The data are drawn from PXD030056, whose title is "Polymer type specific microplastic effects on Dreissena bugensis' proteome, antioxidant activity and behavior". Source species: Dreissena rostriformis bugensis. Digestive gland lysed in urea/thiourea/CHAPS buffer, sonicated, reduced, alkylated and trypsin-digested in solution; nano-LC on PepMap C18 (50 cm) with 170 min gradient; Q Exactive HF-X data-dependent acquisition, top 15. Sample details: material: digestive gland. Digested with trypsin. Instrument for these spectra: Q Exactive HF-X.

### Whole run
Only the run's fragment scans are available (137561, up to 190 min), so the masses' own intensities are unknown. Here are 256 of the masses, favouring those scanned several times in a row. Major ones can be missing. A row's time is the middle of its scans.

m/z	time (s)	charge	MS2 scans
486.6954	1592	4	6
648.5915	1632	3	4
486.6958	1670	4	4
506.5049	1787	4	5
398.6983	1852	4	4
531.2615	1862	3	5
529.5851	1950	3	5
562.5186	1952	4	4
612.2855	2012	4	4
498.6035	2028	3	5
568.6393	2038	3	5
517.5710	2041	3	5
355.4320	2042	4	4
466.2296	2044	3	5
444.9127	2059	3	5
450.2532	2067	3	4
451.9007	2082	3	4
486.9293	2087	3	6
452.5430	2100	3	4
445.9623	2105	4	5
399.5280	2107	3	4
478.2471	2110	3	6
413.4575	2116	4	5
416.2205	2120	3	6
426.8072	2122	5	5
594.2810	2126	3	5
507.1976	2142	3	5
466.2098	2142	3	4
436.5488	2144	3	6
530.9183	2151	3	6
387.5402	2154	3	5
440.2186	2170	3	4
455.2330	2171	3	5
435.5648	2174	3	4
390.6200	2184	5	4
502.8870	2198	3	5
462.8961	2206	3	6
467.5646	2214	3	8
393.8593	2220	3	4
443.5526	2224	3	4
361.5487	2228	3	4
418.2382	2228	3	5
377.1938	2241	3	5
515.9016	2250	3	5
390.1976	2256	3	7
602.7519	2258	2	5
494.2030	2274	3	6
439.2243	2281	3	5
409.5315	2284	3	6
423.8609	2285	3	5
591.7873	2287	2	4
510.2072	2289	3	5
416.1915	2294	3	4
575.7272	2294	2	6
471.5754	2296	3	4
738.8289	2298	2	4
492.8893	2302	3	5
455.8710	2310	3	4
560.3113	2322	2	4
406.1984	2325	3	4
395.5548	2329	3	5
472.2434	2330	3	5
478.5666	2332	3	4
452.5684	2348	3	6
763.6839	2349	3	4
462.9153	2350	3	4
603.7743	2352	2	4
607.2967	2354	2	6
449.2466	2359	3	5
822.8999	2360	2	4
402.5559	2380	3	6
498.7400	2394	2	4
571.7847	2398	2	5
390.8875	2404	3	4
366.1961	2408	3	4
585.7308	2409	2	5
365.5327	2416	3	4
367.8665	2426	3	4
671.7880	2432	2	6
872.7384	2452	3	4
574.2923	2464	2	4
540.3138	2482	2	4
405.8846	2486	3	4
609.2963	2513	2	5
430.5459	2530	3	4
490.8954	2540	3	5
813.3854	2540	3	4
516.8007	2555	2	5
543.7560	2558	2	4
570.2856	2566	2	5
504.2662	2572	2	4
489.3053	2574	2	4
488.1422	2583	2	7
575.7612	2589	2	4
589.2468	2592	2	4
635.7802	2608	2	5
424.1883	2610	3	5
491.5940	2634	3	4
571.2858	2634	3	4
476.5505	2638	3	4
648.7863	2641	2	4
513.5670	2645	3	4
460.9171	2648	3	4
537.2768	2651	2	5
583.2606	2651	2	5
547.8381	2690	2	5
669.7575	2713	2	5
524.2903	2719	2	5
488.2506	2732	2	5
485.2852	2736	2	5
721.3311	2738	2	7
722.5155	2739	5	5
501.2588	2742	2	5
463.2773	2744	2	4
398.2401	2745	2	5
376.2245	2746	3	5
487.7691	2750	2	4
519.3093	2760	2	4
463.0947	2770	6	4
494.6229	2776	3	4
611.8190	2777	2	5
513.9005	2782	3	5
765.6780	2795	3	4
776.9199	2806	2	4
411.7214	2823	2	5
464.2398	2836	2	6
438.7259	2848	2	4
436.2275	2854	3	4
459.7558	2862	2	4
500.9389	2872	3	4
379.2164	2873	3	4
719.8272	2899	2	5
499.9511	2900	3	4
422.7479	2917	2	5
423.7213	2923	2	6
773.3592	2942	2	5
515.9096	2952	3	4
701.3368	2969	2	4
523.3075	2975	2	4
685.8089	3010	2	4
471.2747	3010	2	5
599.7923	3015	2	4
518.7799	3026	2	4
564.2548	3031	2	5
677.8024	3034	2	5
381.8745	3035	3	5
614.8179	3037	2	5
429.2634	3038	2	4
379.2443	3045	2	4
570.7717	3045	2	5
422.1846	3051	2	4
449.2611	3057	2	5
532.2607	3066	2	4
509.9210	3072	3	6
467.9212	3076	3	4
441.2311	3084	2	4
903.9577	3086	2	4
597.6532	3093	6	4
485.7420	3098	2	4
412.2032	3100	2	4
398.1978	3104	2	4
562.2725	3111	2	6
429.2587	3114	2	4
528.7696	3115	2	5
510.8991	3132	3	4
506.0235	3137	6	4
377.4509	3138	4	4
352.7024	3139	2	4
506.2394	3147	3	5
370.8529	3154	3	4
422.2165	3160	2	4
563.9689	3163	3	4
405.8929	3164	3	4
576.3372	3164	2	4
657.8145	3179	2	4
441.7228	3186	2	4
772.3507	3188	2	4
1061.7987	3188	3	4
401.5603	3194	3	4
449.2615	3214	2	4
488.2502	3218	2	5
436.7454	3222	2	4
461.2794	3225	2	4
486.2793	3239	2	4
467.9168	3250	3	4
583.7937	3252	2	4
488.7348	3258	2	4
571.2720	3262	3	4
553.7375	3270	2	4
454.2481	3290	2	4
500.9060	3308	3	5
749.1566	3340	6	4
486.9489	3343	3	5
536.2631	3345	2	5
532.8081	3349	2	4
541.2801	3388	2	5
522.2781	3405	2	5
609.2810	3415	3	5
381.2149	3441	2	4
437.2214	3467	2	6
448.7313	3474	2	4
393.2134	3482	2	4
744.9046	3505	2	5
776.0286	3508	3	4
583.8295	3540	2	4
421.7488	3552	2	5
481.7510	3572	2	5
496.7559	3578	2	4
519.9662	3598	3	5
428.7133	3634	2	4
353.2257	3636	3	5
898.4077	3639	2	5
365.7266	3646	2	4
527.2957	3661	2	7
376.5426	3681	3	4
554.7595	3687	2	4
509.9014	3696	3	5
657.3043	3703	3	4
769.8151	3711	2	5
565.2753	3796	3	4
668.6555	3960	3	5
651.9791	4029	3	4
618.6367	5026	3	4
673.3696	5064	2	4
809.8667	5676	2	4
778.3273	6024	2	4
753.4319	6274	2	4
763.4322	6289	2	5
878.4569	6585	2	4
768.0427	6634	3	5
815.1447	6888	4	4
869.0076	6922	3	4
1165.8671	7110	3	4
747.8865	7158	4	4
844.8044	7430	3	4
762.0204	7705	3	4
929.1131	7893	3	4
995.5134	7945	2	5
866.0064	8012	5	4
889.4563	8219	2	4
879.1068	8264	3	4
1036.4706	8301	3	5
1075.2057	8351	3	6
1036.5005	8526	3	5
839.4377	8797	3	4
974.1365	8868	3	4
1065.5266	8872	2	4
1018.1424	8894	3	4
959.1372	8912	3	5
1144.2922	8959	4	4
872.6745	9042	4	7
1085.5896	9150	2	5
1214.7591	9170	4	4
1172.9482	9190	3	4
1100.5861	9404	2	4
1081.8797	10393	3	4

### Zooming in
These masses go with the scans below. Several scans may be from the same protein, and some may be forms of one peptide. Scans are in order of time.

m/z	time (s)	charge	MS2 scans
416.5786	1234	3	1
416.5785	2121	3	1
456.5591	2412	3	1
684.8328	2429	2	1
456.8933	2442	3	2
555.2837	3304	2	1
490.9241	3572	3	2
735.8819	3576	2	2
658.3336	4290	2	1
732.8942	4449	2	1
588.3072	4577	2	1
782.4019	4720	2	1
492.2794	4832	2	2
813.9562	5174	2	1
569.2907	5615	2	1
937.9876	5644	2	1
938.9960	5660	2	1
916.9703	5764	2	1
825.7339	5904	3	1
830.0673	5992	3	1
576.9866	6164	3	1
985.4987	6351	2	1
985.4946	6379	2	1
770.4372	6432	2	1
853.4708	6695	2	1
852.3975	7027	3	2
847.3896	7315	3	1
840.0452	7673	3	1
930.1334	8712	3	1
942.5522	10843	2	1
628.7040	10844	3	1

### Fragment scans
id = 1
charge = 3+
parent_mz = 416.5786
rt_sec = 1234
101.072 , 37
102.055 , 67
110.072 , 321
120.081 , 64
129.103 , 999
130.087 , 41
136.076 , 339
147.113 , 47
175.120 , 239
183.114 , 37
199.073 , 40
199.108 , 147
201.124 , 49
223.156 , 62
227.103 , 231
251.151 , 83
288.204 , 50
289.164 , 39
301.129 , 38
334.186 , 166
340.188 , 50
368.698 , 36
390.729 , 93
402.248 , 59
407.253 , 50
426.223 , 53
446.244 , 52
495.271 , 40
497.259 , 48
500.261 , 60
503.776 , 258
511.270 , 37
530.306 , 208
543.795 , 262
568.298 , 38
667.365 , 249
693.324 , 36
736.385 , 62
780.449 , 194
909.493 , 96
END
Candidate: IKPELHQNLR (99%)
Labelled peaks:
y1: 175.120
y2: 288.204
y3: 402.248
y4: 530.306
y5: 667.365
y5²⁺: 334.186
y6: 780.449
y6²⁺: 390.729
y7: 909.493
y8²⁺: 503.776
y7-H2O²⁺: 446.244
int(PEL): 340.188
imm Q: 101.072
imm E: 102.055
imm H: 110.072

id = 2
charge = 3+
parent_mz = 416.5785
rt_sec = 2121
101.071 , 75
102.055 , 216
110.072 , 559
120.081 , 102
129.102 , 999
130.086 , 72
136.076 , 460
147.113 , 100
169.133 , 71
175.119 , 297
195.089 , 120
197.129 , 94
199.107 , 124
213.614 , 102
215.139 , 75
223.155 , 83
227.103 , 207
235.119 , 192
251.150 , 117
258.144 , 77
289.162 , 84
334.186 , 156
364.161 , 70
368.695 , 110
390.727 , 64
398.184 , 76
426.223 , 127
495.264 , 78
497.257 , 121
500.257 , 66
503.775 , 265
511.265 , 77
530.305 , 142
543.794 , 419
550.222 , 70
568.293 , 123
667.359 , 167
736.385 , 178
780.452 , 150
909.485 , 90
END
The same precursor as scan 1, but 15 min later. The peaks in common include scan 1's y1, y4, y5, y5²⁺, y6, y6²⁺, y7 and y8²⁺.
Candidate: IKPELHQNLR (99%)
Labelled peaks:
y1: 175.119
y4: 530.305
y5: 667.359
y5²⁺: 334.186
y6: 780.452
y6²⁺: 390.727
y7: 909.485
y8²⁺: 503.775
y8-NH3²⁺: 495.264
imm Q: 101.071
imm E: 102.055
imm H: 110.072

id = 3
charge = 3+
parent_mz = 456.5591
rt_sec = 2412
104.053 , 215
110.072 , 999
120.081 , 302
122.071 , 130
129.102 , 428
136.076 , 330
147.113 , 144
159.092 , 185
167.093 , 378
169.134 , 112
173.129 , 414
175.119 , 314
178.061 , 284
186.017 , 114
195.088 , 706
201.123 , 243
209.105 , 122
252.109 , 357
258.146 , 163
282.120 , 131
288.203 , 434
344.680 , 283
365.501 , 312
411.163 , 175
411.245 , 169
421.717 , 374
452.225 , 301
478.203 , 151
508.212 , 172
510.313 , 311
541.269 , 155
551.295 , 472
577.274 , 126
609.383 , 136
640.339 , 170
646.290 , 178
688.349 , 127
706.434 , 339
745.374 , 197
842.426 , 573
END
Candidate: GHSIMPGHVNYR (99%)
Labelled peaks:
y1: 175.119
y3: 452.225
y4: 551.295
y5: 688.349
y5²⁺: 344.680
y6: 745.374
y7: 842.426
y7²⁺: 421.717
b2: 195.088
b3: 282.120
a2: 167.093
int(SI-CO): 173.129
int(SI): 201.123
imm M: 104.053
imm H: 110.072
imm Y: 136.076

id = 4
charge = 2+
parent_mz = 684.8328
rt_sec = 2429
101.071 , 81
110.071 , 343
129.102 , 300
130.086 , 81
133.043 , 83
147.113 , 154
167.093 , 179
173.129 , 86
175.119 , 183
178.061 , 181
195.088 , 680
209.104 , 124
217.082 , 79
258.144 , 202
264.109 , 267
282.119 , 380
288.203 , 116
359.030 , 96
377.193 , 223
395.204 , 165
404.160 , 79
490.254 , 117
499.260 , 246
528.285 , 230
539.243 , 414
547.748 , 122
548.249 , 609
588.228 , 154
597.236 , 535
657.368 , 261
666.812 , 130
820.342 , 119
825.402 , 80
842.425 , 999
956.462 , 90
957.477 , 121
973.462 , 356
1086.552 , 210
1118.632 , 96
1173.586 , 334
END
Candidate: GHSIMPGHVNYR picked at isotope +1 (90%)
Labelled peaks:
y1: 175.119
y7: 842.425
y8: 973.462
y9: 1086.552
y10: 1173.586
b2: 195.088
b3: 282.119
b4: 395.204
y7-NH3: 825.402
b3-H2O: 264.109
b4-H2O: 377.193
a2: 167.093
imm H: 110.071

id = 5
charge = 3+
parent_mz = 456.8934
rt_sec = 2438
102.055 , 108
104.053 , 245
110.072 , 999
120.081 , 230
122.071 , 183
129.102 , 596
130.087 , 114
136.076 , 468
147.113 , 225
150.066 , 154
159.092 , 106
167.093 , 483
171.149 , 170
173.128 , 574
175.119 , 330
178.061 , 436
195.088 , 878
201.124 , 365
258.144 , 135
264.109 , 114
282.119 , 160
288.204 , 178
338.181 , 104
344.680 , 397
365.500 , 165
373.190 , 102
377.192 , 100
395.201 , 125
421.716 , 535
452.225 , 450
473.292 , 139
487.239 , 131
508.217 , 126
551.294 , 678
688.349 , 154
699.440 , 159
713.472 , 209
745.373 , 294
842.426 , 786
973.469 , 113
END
Candidate: GHSIMPGHVNYR picked at isotope +1 (99%)
Labelled peaks:
y1: 175.119
y2: 338.181
y3: 452.225
y4: 551.294
y5: 688.349
y5²⁺: 344.680
y6: 745.373
y6²⁺: 373.190
y7: 842.426
y7²⁺: 421.716
y8: 973.469
y8²⁺: 487.239
b2: 195.088
b3: 282.119
b4: 395.201
b3-H2O: 264.109
b4-H2O: 377.192
a2: 167.093
int(SI-CO): 173.128
int(SI): 201.124
imm M: 104.053
imm H: 110.072
imm Y: 136.076

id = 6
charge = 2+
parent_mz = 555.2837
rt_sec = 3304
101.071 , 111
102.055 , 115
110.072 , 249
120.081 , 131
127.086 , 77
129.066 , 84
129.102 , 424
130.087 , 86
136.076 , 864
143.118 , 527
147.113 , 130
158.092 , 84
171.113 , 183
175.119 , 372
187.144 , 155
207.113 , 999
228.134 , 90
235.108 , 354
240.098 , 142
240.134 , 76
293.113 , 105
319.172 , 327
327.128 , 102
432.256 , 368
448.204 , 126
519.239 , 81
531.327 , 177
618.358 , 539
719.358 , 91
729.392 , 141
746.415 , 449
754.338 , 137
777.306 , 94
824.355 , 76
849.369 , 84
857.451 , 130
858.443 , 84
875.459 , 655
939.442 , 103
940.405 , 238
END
Candidate: AYEQSVLGSR (99%)
Labelled peaks:
y1: 175.119
y3: 319.172
y4: 432.256
y5: 531.327
y6: 618.358
y7: 746.415
y8: 875.459
b2: 235.108
y1-NH3: 158.092
y7-NH3: 729.392
y8-H2O: 857.451
a2: 207.113
int(LG-CO): 143.118
int(LG): 171.113
int(YE): 293.113
imm Q: 101.071
imm E: 102.055
imm Y: 136.076

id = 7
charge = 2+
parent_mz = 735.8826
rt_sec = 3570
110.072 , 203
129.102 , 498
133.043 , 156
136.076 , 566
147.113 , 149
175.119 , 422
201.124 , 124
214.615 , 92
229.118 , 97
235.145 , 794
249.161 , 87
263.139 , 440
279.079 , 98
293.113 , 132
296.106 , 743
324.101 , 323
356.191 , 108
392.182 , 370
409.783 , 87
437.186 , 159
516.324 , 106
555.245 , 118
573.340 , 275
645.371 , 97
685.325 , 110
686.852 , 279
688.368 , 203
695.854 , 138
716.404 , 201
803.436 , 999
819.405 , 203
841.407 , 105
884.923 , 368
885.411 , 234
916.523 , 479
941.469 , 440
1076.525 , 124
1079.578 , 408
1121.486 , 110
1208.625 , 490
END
Candidate: YVEYISAENVKR (99%)
Labelled peaks:
y1: 175.119
y4: 516.324
y5: 645.371
y6: 716.404
y7: 803.436
y8: 916.523
y9: 1079.578
y10: 1208.625
b2: 263.139
b3: 392.182
b4: 555.245
a2: 235.145
int(IS): 201.124
int(VE): 229.118
int(EY): 293.113
imm Y: 136.076

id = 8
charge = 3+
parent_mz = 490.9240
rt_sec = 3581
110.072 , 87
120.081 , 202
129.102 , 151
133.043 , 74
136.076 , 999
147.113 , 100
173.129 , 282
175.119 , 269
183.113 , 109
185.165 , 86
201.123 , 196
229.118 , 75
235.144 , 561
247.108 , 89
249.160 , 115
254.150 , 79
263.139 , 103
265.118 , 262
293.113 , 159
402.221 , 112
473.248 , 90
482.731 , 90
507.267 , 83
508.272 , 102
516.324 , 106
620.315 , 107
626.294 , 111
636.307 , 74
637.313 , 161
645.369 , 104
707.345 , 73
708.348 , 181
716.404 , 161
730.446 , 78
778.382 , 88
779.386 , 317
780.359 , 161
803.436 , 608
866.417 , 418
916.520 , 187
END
The same neutral mass as scan 7, in a different charge state and at about the same time. The peaks in common include scan 7's b2, y1, y4, y5, y6, y7 and y8.
Candidate: YVEYISAENVKR (99%)
Labelled peaks:
y1: 175.119
y4: 516.324
y5: 645.369
y6: 716.404
y7: 803.436
y7²⁺: 402.221
y8: 916.520
b2: 263.139
a2: 235.144
int(IS-CO): 173.129
int(IS-H2O): 183.113
int(IS): 201.123
int(VE): 229.118
int(EY-CO): 265.118
int(EY): 293.113
imm Y: 136.076

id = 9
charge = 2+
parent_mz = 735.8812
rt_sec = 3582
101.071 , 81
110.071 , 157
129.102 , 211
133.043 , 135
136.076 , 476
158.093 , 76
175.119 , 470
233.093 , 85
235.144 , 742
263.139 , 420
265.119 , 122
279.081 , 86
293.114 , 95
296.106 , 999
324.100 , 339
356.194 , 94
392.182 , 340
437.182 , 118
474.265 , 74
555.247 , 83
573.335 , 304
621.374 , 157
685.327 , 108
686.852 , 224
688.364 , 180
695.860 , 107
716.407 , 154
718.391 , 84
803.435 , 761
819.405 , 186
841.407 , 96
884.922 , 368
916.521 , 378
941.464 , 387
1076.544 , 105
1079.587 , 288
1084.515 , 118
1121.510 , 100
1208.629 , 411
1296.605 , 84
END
The same neutral mass as scan 8, at another charge and at about the same time. The peaks in common include scan 8's b2, y1, y6, y7 and y8.
Candidate: YVEYISAENVKR (99%)
Labelled peaks:
y1: 175.119
y6: 716.407
y7: 803.435
y8: 916.521
y9: 1079.587
y10: 1208.629
b2: 263.139
b3: 392.182
b4: 555.247
y1-NH3: 158.093
a2: 235.144
int(EY-CO): 265.119
int(EY): 293.114
imm Y: 136.076

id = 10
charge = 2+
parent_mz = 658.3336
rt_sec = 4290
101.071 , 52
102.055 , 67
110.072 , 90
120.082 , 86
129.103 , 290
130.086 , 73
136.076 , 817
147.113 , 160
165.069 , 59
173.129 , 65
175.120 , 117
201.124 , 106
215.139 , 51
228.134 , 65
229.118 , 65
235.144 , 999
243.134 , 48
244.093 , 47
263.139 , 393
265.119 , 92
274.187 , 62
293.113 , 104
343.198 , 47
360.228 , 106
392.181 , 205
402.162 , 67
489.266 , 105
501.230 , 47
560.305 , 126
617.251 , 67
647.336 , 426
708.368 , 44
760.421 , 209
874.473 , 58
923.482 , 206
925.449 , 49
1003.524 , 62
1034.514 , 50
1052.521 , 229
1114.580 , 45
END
Candidate: YVEYISAENVK picked at isotope +1 (99%)
Labelled peaks:
y1: 147.113
y3: 360.228
y4: 489.266
y5: 560.305
y6: 647.336
y7: 760.421
y8: 923.482
y9: 1052.521
b2: 263.139
b3: 392.181
y1-H2O: 129.103
y1-NH3: 130.086
y3-NH3: 343.198
y9-H2O: 1034.514
a2: 235.144
int(IS-CO): 173.129
int(IS): 201.124
int(VE): 229.118
int(EN): 244.093
int(EY-CO): 265.119
int(EY): 293.113
int(SAEN): 402.162
imm E: 102.055
imm Y: 136.076

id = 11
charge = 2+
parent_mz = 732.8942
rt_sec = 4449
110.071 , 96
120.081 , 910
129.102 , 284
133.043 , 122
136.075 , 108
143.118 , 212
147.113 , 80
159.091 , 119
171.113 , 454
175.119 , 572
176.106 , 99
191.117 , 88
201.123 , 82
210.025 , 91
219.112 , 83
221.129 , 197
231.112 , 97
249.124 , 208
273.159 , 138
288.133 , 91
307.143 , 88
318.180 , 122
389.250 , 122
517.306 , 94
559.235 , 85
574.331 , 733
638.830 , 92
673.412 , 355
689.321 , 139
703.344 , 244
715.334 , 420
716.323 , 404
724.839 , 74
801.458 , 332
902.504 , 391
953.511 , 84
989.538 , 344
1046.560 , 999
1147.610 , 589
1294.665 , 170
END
Candidate: VAFTGSTQVGQTLR (99%)
Labelled peaks:
y1: 175.119
y3: 389.250
y4: 517.306
y5: 574.331
y7: 801.458
y8: 902.504
y9: 989.538
y10: 1046.560
y11: 1147.610
y12: 1294.665
b2: 171.113
b3: 318.180
y12-H2O²⁺: 638.830
a2: 143.118
int(AF-CO): 191.117
int(AF): 219.112
int(FT-CO): 221.129
int(FT-H2O): 231.112
int(FT): 249.124
imm F: 120.081

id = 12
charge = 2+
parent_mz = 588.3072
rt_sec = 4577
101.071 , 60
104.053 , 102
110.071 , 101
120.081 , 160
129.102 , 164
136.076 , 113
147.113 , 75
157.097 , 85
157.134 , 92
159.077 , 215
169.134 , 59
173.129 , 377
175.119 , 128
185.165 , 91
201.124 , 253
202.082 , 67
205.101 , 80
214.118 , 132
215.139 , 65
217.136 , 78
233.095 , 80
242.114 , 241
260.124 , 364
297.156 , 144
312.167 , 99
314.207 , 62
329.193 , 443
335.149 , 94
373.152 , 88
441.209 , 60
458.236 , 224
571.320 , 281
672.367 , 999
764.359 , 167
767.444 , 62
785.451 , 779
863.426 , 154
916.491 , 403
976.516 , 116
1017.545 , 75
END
Candidate: TGTMLTIEGPR (99%)
Labelled peaks:
y1: 175.119
y3: 329.193
y4: 458.236
y5: 571.320
y6: 672.367
y7: 785.451
y8: 916.491
y9: 1017.545
b2: 159.077
b3: 260.124
y3-NH3: 312.167
y4-NH3: 441.209
y7-H2O: 767.444
b3-H2O: 242.114
b4-H2O: 373.152
int(TM-CO): 205.101
int(LT): 215.139
int(TM): 233.095
imm M: 104.053

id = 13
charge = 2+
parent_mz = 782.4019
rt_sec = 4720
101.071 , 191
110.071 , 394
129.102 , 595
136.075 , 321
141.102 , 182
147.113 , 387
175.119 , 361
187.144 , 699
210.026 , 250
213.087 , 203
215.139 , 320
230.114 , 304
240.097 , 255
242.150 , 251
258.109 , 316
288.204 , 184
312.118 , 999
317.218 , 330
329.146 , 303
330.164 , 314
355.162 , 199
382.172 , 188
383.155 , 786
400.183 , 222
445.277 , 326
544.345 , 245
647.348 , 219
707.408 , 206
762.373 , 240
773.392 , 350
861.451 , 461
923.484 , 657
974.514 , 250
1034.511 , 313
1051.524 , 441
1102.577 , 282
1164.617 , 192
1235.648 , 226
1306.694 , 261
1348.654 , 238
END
Candidate: TIDMGAIVDESQRK picked at isotope +1 (99%)
Labelled peaks:
y1: 147.113
y5: 647.348
y6: 762.373
y7: 861.451
y8: 974.514
y10: 1102.577
y12: 1348.654
b2: 215.139
b3: 330.164
y1-H2O: 129.102
a2: 187.144
precursor-NH3²⁺: 773.392
int(GAI): 242.150
imm Q: 101.071

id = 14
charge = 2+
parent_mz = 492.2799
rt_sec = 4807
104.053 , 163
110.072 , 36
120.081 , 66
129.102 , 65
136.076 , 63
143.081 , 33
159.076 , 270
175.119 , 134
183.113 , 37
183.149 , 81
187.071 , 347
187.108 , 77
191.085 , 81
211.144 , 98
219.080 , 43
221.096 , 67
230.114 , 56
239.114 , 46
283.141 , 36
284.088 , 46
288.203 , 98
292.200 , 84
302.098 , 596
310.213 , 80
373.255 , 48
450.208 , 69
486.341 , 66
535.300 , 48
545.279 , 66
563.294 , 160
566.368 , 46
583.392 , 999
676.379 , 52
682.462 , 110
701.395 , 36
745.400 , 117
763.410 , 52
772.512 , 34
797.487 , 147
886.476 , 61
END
Candidate: DADVPIVVR (99%)
Labelled peaks:
y1: 175.119
y3: 373.255
y4: 486.341
y5: 583.392
y5²⁺: 292.200
y6: 682.462
y7: 797.487
b2: 187.071
b3: 302.098
y5-NH3: 566.368
b3-H2O: 284.088
a2: 159.076
int(PI-CO): 183.149
int(PI): 211.144
int(VPI): 310.213

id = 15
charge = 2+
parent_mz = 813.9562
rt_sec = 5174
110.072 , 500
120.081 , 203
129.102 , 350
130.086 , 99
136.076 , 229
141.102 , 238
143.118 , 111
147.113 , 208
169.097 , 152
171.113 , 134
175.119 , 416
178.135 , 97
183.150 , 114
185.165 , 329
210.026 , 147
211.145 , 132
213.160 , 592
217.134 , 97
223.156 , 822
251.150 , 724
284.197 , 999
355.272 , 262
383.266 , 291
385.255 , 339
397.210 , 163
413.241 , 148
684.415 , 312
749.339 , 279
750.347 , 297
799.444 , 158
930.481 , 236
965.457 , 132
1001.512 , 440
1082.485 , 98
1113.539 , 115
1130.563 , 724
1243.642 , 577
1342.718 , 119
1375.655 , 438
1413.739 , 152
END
Candidate: LVAVIEAMDNGKPIR picked at isotope +1 (99%)
Labelled peaks:
y1: 175.119
y3: 385.255
y6: 684.415
y7: 799.444
y8: 930.481
y9: 1001.512
y10: 1130.563
y11: 1243.642
y12: 1342.718
y13: 1413.739
b2: 213.160
b3: 284.197
b4: 383.266
a2: 185.165
a4: 355.272
int(VA-CO): 143.118
int(VA): 171.113
int(PI-CO): 183.150
int(PI): 211.145
int(AVIE): 413.241

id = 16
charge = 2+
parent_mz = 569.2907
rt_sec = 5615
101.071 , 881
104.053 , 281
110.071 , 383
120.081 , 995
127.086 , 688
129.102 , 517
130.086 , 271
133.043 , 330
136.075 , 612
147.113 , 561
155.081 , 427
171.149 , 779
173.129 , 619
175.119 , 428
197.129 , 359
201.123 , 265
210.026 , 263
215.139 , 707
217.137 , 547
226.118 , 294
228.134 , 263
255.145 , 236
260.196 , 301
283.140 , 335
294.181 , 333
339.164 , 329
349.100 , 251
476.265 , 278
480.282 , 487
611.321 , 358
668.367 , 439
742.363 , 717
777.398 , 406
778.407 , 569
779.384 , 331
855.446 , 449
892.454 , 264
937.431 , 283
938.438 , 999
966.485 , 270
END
Candidate: GPQIMMGYLK (99%)
Labelled peaks:
y1: 147.113
y2: 260.196
y4: 480.282
y5: 611.321
y6: 742.363
y7: 855.446
b2: 155.081
b3: 283.140
y1-H2O: 129.102
y1-NH3: 130.086
y8-NH3: 966.485
a2: 127.086
a3: 255.145
imm Q: 101.071
imm M: 104.053
imm Y: 136.075

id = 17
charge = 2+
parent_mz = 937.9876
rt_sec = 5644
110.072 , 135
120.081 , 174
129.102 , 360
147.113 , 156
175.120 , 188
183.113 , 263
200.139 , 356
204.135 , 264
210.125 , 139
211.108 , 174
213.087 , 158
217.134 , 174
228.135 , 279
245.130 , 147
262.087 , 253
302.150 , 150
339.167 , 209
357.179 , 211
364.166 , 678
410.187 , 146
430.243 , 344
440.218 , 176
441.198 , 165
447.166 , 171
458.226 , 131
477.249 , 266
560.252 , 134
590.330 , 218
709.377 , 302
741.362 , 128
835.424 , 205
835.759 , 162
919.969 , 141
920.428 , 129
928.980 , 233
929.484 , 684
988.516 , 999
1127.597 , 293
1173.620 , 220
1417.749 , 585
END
Candidate: QVETPFGKPSDVLLC[Carbamidomethyl]GK (99%)
Labelled peaks:
y1: 147.113
y2: 204.135
y3: 364.166
y4: 477.249
y5: 590.330
y9: 988.516
y11: 1173.620
y13: 1417.749
y13²⁺: 709.377
b2: 228.135
b3: 357.179
b4: 458.226
y1-H2O: 129.102
b2-H2O: 210.125
b2-NH3: 211.108
b3-H2O: 339.167
b4-H2O: 440.218
b4-NH3: 441.198
b7-H2O: 741.362
a2: 200.139
precursor-H2O²⁺: 928.980
precursor-NH3²⁺: 929.484
int(PF-CO): 217.134
int(PF): 245.130
int(PFG): 302.150
int(PFGK): 430.243
imm F: 120.081

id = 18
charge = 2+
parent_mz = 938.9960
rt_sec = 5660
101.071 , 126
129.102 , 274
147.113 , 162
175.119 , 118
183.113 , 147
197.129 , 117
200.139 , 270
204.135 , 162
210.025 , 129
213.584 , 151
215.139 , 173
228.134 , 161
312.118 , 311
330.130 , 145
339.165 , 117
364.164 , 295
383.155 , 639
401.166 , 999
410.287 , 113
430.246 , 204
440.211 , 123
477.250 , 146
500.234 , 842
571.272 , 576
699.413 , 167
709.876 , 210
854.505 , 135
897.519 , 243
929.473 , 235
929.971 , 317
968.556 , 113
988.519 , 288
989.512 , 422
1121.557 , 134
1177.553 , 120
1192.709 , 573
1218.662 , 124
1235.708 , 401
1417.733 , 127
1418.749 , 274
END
Candidate: QVETPFGKPSDVLLC[Carbamidomethyl]GK picked at isotope +2 (90%)
Labelled peaks:
y1: 147.113
y2: 204.135
y3: 364.164
y4: 477.250
y9: 988.519
b2: 228.134
y1-H2O: 129.102
b3-H2O: 339.165
b4-H2O: 440.211
a1: 101.071
a2: 200.139
precursor-NH3²⁺: 929.473
int(PFGK): 430.246
precursor-NH3²⁺ 13C: 929.971

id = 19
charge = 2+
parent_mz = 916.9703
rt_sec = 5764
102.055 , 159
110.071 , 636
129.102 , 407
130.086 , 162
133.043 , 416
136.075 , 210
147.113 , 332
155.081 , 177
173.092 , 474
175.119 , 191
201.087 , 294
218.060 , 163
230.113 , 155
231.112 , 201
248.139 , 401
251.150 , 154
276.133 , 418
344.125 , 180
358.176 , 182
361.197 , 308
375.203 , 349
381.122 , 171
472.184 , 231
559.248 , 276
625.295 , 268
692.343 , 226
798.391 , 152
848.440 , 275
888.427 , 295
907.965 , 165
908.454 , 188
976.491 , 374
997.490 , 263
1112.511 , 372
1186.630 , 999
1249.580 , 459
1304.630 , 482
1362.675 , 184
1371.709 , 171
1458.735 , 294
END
Candidate: none found

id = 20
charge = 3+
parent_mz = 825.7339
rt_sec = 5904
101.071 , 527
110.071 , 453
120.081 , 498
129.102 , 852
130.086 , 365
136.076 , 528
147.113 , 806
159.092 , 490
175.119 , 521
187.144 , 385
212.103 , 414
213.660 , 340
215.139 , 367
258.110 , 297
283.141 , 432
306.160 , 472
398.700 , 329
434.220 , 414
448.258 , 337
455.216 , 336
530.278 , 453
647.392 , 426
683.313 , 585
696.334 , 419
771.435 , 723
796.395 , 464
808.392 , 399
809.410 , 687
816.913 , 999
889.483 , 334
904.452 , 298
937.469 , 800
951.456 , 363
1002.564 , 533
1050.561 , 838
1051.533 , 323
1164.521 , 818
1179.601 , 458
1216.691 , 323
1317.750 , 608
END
Candidate: NPATGQNLATTLQGTNDDVDMAVK picked at isotope +1 (90%)
Labelled peaks:
y1: 147.113
y4: 448.258
y11: 1164.521
b2: 212.103
b3: 283.141
b7: 683.313
b8: 796.395
y1-H2O: 129.102
y1-NH3: 130.086
b10-NH3: 951.456
imm Q: 101.071

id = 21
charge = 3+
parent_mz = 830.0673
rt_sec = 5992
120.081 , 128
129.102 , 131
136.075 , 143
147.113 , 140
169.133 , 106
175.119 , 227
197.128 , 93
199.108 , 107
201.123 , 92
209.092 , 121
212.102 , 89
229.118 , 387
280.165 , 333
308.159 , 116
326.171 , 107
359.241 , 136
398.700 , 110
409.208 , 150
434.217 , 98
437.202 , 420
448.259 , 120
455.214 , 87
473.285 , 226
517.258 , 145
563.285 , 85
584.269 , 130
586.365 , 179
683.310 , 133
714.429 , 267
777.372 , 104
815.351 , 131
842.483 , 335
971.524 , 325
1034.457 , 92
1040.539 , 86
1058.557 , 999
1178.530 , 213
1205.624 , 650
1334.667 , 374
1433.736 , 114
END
Candidate: no reliable match

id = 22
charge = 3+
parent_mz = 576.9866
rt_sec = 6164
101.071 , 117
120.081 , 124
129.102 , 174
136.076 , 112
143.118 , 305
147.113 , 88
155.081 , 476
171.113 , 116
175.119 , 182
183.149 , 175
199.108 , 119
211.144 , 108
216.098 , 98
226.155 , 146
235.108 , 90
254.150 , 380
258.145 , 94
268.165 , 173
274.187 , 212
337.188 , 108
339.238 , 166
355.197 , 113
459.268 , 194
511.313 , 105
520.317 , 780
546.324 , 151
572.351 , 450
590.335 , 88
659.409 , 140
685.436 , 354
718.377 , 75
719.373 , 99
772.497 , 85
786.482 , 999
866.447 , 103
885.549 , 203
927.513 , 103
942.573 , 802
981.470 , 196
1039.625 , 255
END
Candidate: [Acetyl]-ASQTTGIQQLLAAEKK (90%)
Labelled peaks:
y1: 147.113
y5: 546.324
y6: 659.409
y7: 772.497
y1-H2O: 129.102
imm Q: 101.071

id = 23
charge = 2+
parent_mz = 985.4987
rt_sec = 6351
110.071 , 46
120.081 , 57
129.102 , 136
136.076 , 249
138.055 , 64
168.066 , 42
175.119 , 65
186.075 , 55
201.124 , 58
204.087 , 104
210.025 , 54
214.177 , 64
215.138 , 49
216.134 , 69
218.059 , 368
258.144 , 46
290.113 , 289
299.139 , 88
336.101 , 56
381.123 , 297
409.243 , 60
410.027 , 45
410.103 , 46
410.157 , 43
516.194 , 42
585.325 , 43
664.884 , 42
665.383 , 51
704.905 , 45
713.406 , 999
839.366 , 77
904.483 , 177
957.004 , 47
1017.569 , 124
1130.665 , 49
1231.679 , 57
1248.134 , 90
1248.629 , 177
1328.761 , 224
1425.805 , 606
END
Candidate: GC[Carbamidomethyl]YYPPTLITNVQTVSR picked at isotope +1 (99%)
Labelled peaks:
y1: 175.119
y8: 904.483
y9: 1017.569
y10: 1130.665
y12: 1328.761
y12²⁺: 664.884
y13: 1425.805
y13²⁺: 713.406
b2: 218.059
b3: 381.123
int(TV): 201.124
int(TL): 215.138
int(PPTL): 409.243
imm Y: 136.076
y12²⁺ 13C: 665.383

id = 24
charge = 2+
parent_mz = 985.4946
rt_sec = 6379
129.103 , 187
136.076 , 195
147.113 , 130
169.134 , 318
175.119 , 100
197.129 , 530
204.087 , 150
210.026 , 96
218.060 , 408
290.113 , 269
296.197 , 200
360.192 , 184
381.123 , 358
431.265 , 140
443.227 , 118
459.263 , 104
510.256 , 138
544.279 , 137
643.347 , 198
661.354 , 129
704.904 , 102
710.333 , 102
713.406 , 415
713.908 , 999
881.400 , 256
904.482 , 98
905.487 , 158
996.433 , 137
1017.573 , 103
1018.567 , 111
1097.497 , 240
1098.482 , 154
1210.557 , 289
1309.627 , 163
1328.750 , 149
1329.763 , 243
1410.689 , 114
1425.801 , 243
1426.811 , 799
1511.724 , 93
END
Candidate: GC[Carbamidomethyl]YYPPTLITNVQTVSR picked at isotope +1 (90%)
Labelled peaks:
y1: 175.119
y8: 904.482
y9: 1017.573
y12: 1328.750
y13: 1425.801
y13²⁺: 713.406
b2: 218.060
b3: 381.123
int(TNVQ): 443.227
imm Y: 136.076
y13²⁺ 13C: 713.908
y8 13C: 905.487
y12 13C: 1329.763
y13 13C: 1426.811

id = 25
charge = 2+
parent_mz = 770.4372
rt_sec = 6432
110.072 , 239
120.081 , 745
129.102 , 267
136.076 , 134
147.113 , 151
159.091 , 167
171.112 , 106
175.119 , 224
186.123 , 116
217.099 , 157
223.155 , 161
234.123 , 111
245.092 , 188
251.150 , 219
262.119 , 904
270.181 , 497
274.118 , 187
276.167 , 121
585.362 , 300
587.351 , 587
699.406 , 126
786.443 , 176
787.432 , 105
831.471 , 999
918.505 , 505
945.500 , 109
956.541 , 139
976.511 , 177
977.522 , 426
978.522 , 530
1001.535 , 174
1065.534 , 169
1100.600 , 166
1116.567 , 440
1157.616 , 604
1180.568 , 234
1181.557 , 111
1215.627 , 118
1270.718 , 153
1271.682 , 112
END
Candidate: VGIIGGSGLSNPDILK (99%)
Labelled peaks:
y1: 147.113
y5: 585.362
y6: 699.406
y7: 786.443
y9: 956.541
y11: 1100.600
y12: 1157.616
y13: 1270.718
b3: 270.181
a2: 129.102

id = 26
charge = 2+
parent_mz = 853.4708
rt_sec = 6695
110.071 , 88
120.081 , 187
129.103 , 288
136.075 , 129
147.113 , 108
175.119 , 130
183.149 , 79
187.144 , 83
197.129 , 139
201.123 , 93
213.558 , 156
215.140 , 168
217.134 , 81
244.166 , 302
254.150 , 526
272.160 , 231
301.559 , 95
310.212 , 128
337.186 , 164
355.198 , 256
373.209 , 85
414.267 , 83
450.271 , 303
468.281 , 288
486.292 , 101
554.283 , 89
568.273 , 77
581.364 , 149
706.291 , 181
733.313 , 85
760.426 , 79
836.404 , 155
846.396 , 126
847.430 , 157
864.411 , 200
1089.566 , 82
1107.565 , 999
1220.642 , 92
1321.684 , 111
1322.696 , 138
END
Candidate: GTILTLPYSSGTTGLPK (99%)
Labelled peaks:
y1: 147.113
y2: 244.166
y4: 414.267
y8: 760.426
y11: 1107.565
y11²⁺: 554.283
y12: 1220.642
y13: 1321.684
b3: 272.160
b5: 486.292
y1-H2O: 129.103
y11-H2O: 1089.566
b3-H2O: 254.150
b5-H2O: 468.281
b6-H2O: 581.364
int(TI-CO): 187.144
int(TI-H2O): 197.129
int(TI): 215.140
int(TTGL): 373.209
imm Y: 136.075
y13 13C: 1322.696

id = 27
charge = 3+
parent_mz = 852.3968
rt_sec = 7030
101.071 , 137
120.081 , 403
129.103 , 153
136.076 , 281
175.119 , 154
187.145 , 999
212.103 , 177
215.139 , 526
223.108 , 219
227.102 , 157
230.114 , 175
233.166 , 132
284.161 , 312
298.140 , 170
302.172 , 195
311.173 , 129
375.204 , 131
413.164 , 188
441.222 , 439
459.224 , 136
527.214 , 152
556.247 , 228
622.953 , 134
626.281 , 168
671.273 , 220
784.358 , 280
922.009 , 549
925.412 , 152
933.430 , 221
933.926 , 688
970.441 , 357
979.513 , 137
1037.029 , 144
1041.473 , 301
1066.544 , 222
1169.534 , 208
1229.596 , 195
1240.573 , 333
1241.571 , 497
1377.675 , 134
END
Candidate: TLSYGPAPEADNVAQAWLDDHER (99%)
Labelled peaks:
y1: 175.119
y3: 441.222
y4: 556.247
y5: 671.273
y6: 784.358
y7: 970.441
y8: 1041.473
y9: 1169.534
y10: 1240.573
y16²⁺: 933.430
b2: 215.139
b3: 302.172
b3-H2O: 284.161
a2: 187.145
int(PE): 227.102
int(APE): 298.140
int(PEAD): 413.164
int(PEADN): 527.214
int(PEADNV): 626.281
imm Q: 101.071
imm Y: 136.076
y10 13C: 1241.571

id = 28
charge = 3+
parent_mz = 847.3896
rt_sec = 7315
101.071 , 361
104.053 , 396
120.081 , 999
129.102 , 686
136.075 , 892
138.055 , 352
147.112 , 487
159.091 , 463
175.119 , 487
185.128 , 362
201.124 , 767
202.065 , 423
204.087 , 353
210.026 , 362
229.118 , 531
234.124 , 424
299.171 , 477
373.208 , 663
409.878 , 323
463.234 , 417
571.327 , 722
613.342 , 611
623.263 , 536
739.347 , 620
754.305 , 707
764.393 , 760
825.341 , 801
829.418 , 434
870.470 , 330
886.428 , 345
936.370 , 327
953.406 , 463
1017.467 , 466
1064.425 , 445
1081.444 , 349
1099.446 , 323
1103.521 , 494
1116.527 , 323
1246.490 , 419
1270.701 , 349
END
Candidate: GVMLSHFNMVNNLQQAMC[Carbamidomethyl]GQMK picked at isotope +2 (80%); GVMLSHFNMVNN[Deamidated]LQQAMC[Carbamidomethyl]GQMK picked at isotope +1 (5%)
Labelled peaks for the first candidate:
y1: 147.112
y4: 463.234
y5: 623.263
y6: 754.305
y7: 825.341
y8: 953.406
y9: 1081.444
b8: 886.428
b9: 1017.467
b10: 1116.527
y8-NH3: 936.370
y9-NH3: 1064.425
a2: 129.102
imm Q: 101.071
imm M: 104.053
imm F: 120.081

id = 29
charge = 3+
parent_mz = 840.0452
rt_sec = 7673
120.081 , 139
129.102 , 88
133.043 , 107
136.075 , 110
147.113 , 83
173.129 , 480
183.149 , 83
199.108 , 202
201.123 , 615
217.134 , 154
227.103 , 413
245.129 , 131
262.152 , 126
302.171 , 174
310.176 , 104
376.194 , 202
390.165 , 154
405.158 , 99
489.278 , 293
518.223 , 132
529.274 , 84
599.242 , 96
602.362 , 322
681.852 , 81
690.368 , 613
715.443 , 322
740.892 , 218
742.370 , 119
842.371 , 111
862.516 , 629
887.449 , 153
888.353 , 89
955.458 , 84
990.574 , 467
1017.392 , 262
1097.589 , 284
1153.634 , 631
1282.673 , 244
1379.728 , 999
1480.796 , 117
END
Candidate: GIC[Carbamidomethyl]HMSMAEPFC[Carbamidomethyl]PITSEFIYK (90%)
Labelled peaks:
y1: 147.113
y2: 310.176
y7: 887.449
y9: 1097.589
b5: 599.242
b8: 888.353
b9: 1017.392
y1-H2O: 129.102
y12-H2O²⁺: 742.370
imm F: 120.081
imm C(cam): 133.043
imm Y: 136.075

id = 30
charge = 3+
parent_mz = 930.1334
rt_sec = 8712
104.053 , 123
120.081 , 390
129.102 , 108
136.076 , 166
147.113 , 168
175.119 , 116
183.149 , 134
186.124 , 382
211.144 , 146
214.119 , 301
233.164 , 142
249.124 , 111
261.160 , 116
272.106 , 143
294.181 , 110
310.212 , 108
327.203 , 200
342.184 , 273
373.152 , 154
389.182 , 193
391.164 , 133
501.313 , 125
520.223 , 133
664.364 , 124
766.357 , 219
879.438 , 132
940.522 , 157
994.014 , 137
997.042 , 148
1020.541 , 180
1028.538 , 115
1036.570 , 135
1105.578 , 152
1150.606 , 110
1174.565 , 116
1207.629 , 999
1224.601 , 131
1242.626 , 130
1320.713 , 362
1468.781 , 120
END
Candidate: MPLVDTSQDWFLLHAEETSAGTVLK (90%)
Labelled peaks:
y1: 147.113
y11: 1105.578
y12: 1242.626
y14: 1468.781
y21²⁺: 1174.565
b3: 342.184
y1-H2O: 129.102
y12-H2O: 1224.601
int(PLV): 310.212
imm M: 104.053
imm F: 120.081

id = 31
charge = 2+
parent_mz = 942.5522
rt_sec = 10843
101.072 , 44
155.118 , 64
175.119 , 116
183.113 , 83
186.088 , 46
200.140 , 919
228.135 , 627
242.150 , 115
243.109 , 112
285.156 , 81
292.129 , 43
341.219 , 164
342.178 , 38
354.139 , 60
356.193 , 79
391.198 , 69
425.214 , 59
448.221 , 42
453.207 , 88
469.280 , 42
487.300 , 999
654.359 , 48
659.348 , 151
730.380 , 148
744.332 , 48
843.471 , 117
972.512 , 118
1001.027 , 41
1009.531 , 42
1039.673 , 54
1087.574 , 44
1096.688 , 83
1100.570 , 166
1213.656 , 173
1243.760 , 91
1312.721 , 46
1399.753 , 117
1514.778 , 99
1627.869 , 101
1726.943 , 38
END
Candidate: VVAEEIFGPVLVVLPFR (90%)
Labelled peaks:
y1: 175.119
y9: 1039.673
y10: 1096.688
y11: 1243.760
Probable co-eluting peptide: NIIQNAGVQYVLDSVIQELAGDPSKR [z=3] - b2 228.135, b3 341.219, b4 469.280, y4 487.300, b6 654.359, y6 659.348, y7 730.380, y8 843.471, y9 972.512, y10 1100.570, y11 1213.656, y12 1312.721, y13 1399.753, y14 1514.778, y15 1627.869, y16 1726.943

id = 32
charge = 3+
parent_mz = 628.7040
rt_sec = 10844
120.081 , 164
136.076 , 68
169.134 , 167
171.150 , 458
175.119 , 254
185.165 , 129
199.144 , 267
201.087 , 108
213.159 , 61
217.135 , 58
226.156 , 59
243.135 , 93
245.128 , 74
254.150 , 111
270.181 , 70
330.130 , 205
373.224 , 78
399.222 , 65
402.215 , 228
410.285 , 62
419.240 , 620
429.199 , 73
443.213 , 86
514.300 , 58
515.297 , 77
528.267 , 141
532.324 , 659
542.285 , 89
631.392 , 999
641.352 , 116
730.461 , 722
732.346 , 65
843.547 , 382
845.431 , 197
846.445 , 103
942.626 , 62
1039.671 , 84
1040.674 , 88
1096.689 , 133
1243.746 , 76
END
Same neutral mass as scan 31, in a different charge state and at about the same time. Shared peaks include scan 31's y1, y9, y10 and y11.
Candidate: VVAEEIFGPVLVVLPFR (99%)
Labelled peaks:
y1: 175.119
y3: 419.240
y4: 532.324
y5: 631.392
y6: 730.461
y7: 843.547
y9: 1039.671
y10: 1096.689
y11: 1243.746
b2: 199.144
b3: 270.181
b4: 399.222
b5: 528.267
b6: 641.352
y3-NH3: 402.215
y4-NH3: 515.297
a2: 171.150
int(VL-CO): 185.165
int(AE): 201.087
int(VL): 213.159
int(PF-CO): 217.135
int(EI): 243.135
int(PF): 245.128
int(GPV): 254.150
int(AEE): 330.130
int(VAEE): 429.199
int(AEEI): 443.213
imm F: 120.081
y9 13C: 1040.674

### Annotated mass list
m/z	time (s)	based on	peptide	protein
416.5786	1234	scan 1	IKPELHQNLR	V-type proton ATPase subunit G (A0A9D4FIW9)
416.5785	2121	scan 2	IKPELHQNLR	V-type proton ATPase subunit G (A0A9D4FIW9)
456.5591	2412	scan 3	GHSIMPGHVNYR	S-methyl-5'-thioadenosine phosphorylase (A0A9D4IHI9)
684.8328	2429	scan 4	GHSIMPGHVNYR picked at isotope +1	S-methyl-5'-thioadenosine phosphorylase (A0A9D4IHI9)
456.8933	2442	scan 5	GHSIMPGHVNYR picked at isotope +1	S-methyl-5'-thioadenosine phosphorylase (A0A9D4IHI9)
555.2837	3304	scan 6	AYEQSVLGSR	V-type proton ATPase subunit G (A0A9D4FIW9)
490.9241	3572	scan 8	YVEYISAENVKR	Aldehyde dehydrogenase domain-containing protein (A0A9D4HNS4)
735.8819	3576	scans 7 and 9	YVEYISAENVKR	Aldehyde dehydrogenase domain-containing protein (A0A9D4HNS4)
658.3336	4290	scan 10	YVEYISAENVK picked at isotope +1	Aldehyde dehydrogenase domain-containing protein (A0A9D4HNS4)
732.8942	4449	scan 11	VAFTGSTQVGQTLR	Aldehyde dehydrogenase domain-containing protein (A0A9D4HNS4)
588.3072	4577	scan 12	TGTMLTIEGPR	S-methyl-5'-thioadenosine phosphorylase (A0A9D4IHI9)
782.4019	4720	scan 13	TIDMGAIVDESQRK picked at isotope +1	Aldehyde dehydrogenase domain-containing protein (A0A9D4HNS4)
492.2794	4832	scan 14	DADVPIVVR	a variant or close relative of Aldehyde dehydrogenase domain-containing protein (A0A9D4HNS4)
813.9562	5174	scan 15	LVAVIEAMDNGKPIR picked at isotope +1	Aldehyde dehydrogenase domain-containing protein (A0A9D4HNS4)
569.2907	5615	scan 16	GPQIMMGYLK	Luciferin 4-monooxygenase (A0A9D4RLJ6)
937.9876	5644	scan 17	QVETPFGKPSDVLLC[Carbamidomethyl]GK	S-methyl-5'-thioadenosine phosphorylase (A0A9D4IHI9)
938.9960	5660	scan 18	QVETPFGKPSDVLLC[Carbamidomethyl]GK picked at isotope +2	S-methyl-5'-thioadenosine phosphorylase (A0A9D4IHI9)
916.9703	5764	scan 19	unlabelled	-
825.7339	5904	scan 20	NPATGQNLATTLQGTNDDVDMAVK picked at isotope +1	Aldehyde dehydrogenase domain-containing protein (A0A9D4HNS4)
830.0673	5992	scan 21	unlabelled	-
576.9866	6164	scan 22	[Acetyl]-ASQTTGIQQLLAAEKK	V-type proton ATPase subunit G (A0A9D4FIW9)
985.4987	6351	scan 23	GC[Carbamidomethyl]YYPPTLITNVQTVSR picked at isotope +1	Aldehyde dehydrogenase domain-containing protein (A0A9D4HNS4)
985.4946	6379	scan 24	GC[Carbamidomethyl]YYPPTLITNVQTVSR picked at isotope +1	Aldehyde dehydrogenase domain-containing protein (A0A9D4HNS4)
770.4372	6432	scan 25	VGIIGGSGLSNPDILK	S-methyl-5'-thioadenosine phosphorylase (A0A9D4IHI9)
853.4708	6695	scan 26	GTILTLPYSSGTTGLPK	Luciferin 4-monooxygenase (A0A9D4RLJ6)
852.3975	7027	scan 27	TLSYGPAPEADNVAQAWLDDHER	Aldehyde dehydrogenase domain-containing protein (A0A9D4HNS4)
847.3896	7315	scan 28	GVMLSHFNMVNNLQQAMC[Carbamidomethyl]GQMK picked at isotope +2 (uncertain)	Luciferin 4-monooxygenase (A0A9D4RLJ6)
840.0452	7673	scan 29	GIC[Carbamidomethyl]HMSMAEPFC[Carbamidomethyl]PITSEFIYK	S-methyl-5'-thioadenosine phosphorylase (A0A9D4IHI9)
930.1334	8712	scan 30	MPLVDTSQDWFLLHAEETSAGTVLK	DOMON domain-containing protein (A0A9D3Z4V2)
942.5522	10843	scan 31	VVAEEIFGPVLVVLPFR	Aldehyde dehydrogenase domain-containing protein (A0A9D4HNS4)
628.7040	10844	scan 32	VVAEEIFGPVLVVLPFR	Aldehyde dehydrogenase domain-containing protein (A0A9D4HNS4)

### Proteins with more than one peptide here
- Scans 1, 2, 6 and 22: 3 peptides of V-type proton ATPase subunit G (DPMN_153134, A0A9D4FIW9, Dreissena polymorpha). These scans cover residues 2-17, 57-66 and 106-115 of its 116 residues.
- Scans 3, 4, 5, 12, 17, 18, 25 and 29: 5 peptides of S-methyl-5'-thioadenosine phosphorylase (DPMN_177106, A0A9D4IHI9, Dreissena polymorpha). These scans cover residues 6-21, 27-43, 58-69, 128-148 and 166-176 of its 284 residues.
- Scans 7, 8, 9, 10, 11, 13, 14, 15, 20, 23, 24, 27, 31 and 32: 10 peptides of Aldehyde dehydrogenase domain-containing protein (DPMN_053372, A0A9D4HNS4, Dreissena polymorpha) or of its close relatives.
- Scans 16, 26 and 28: 3 peptides of Luciferin 4-monooxygenase (DPMN_033881, A0A9D4RLJ6, Dreissena polymorpha). These scans cover residues 215-253 and 417-426 of its 559 residues.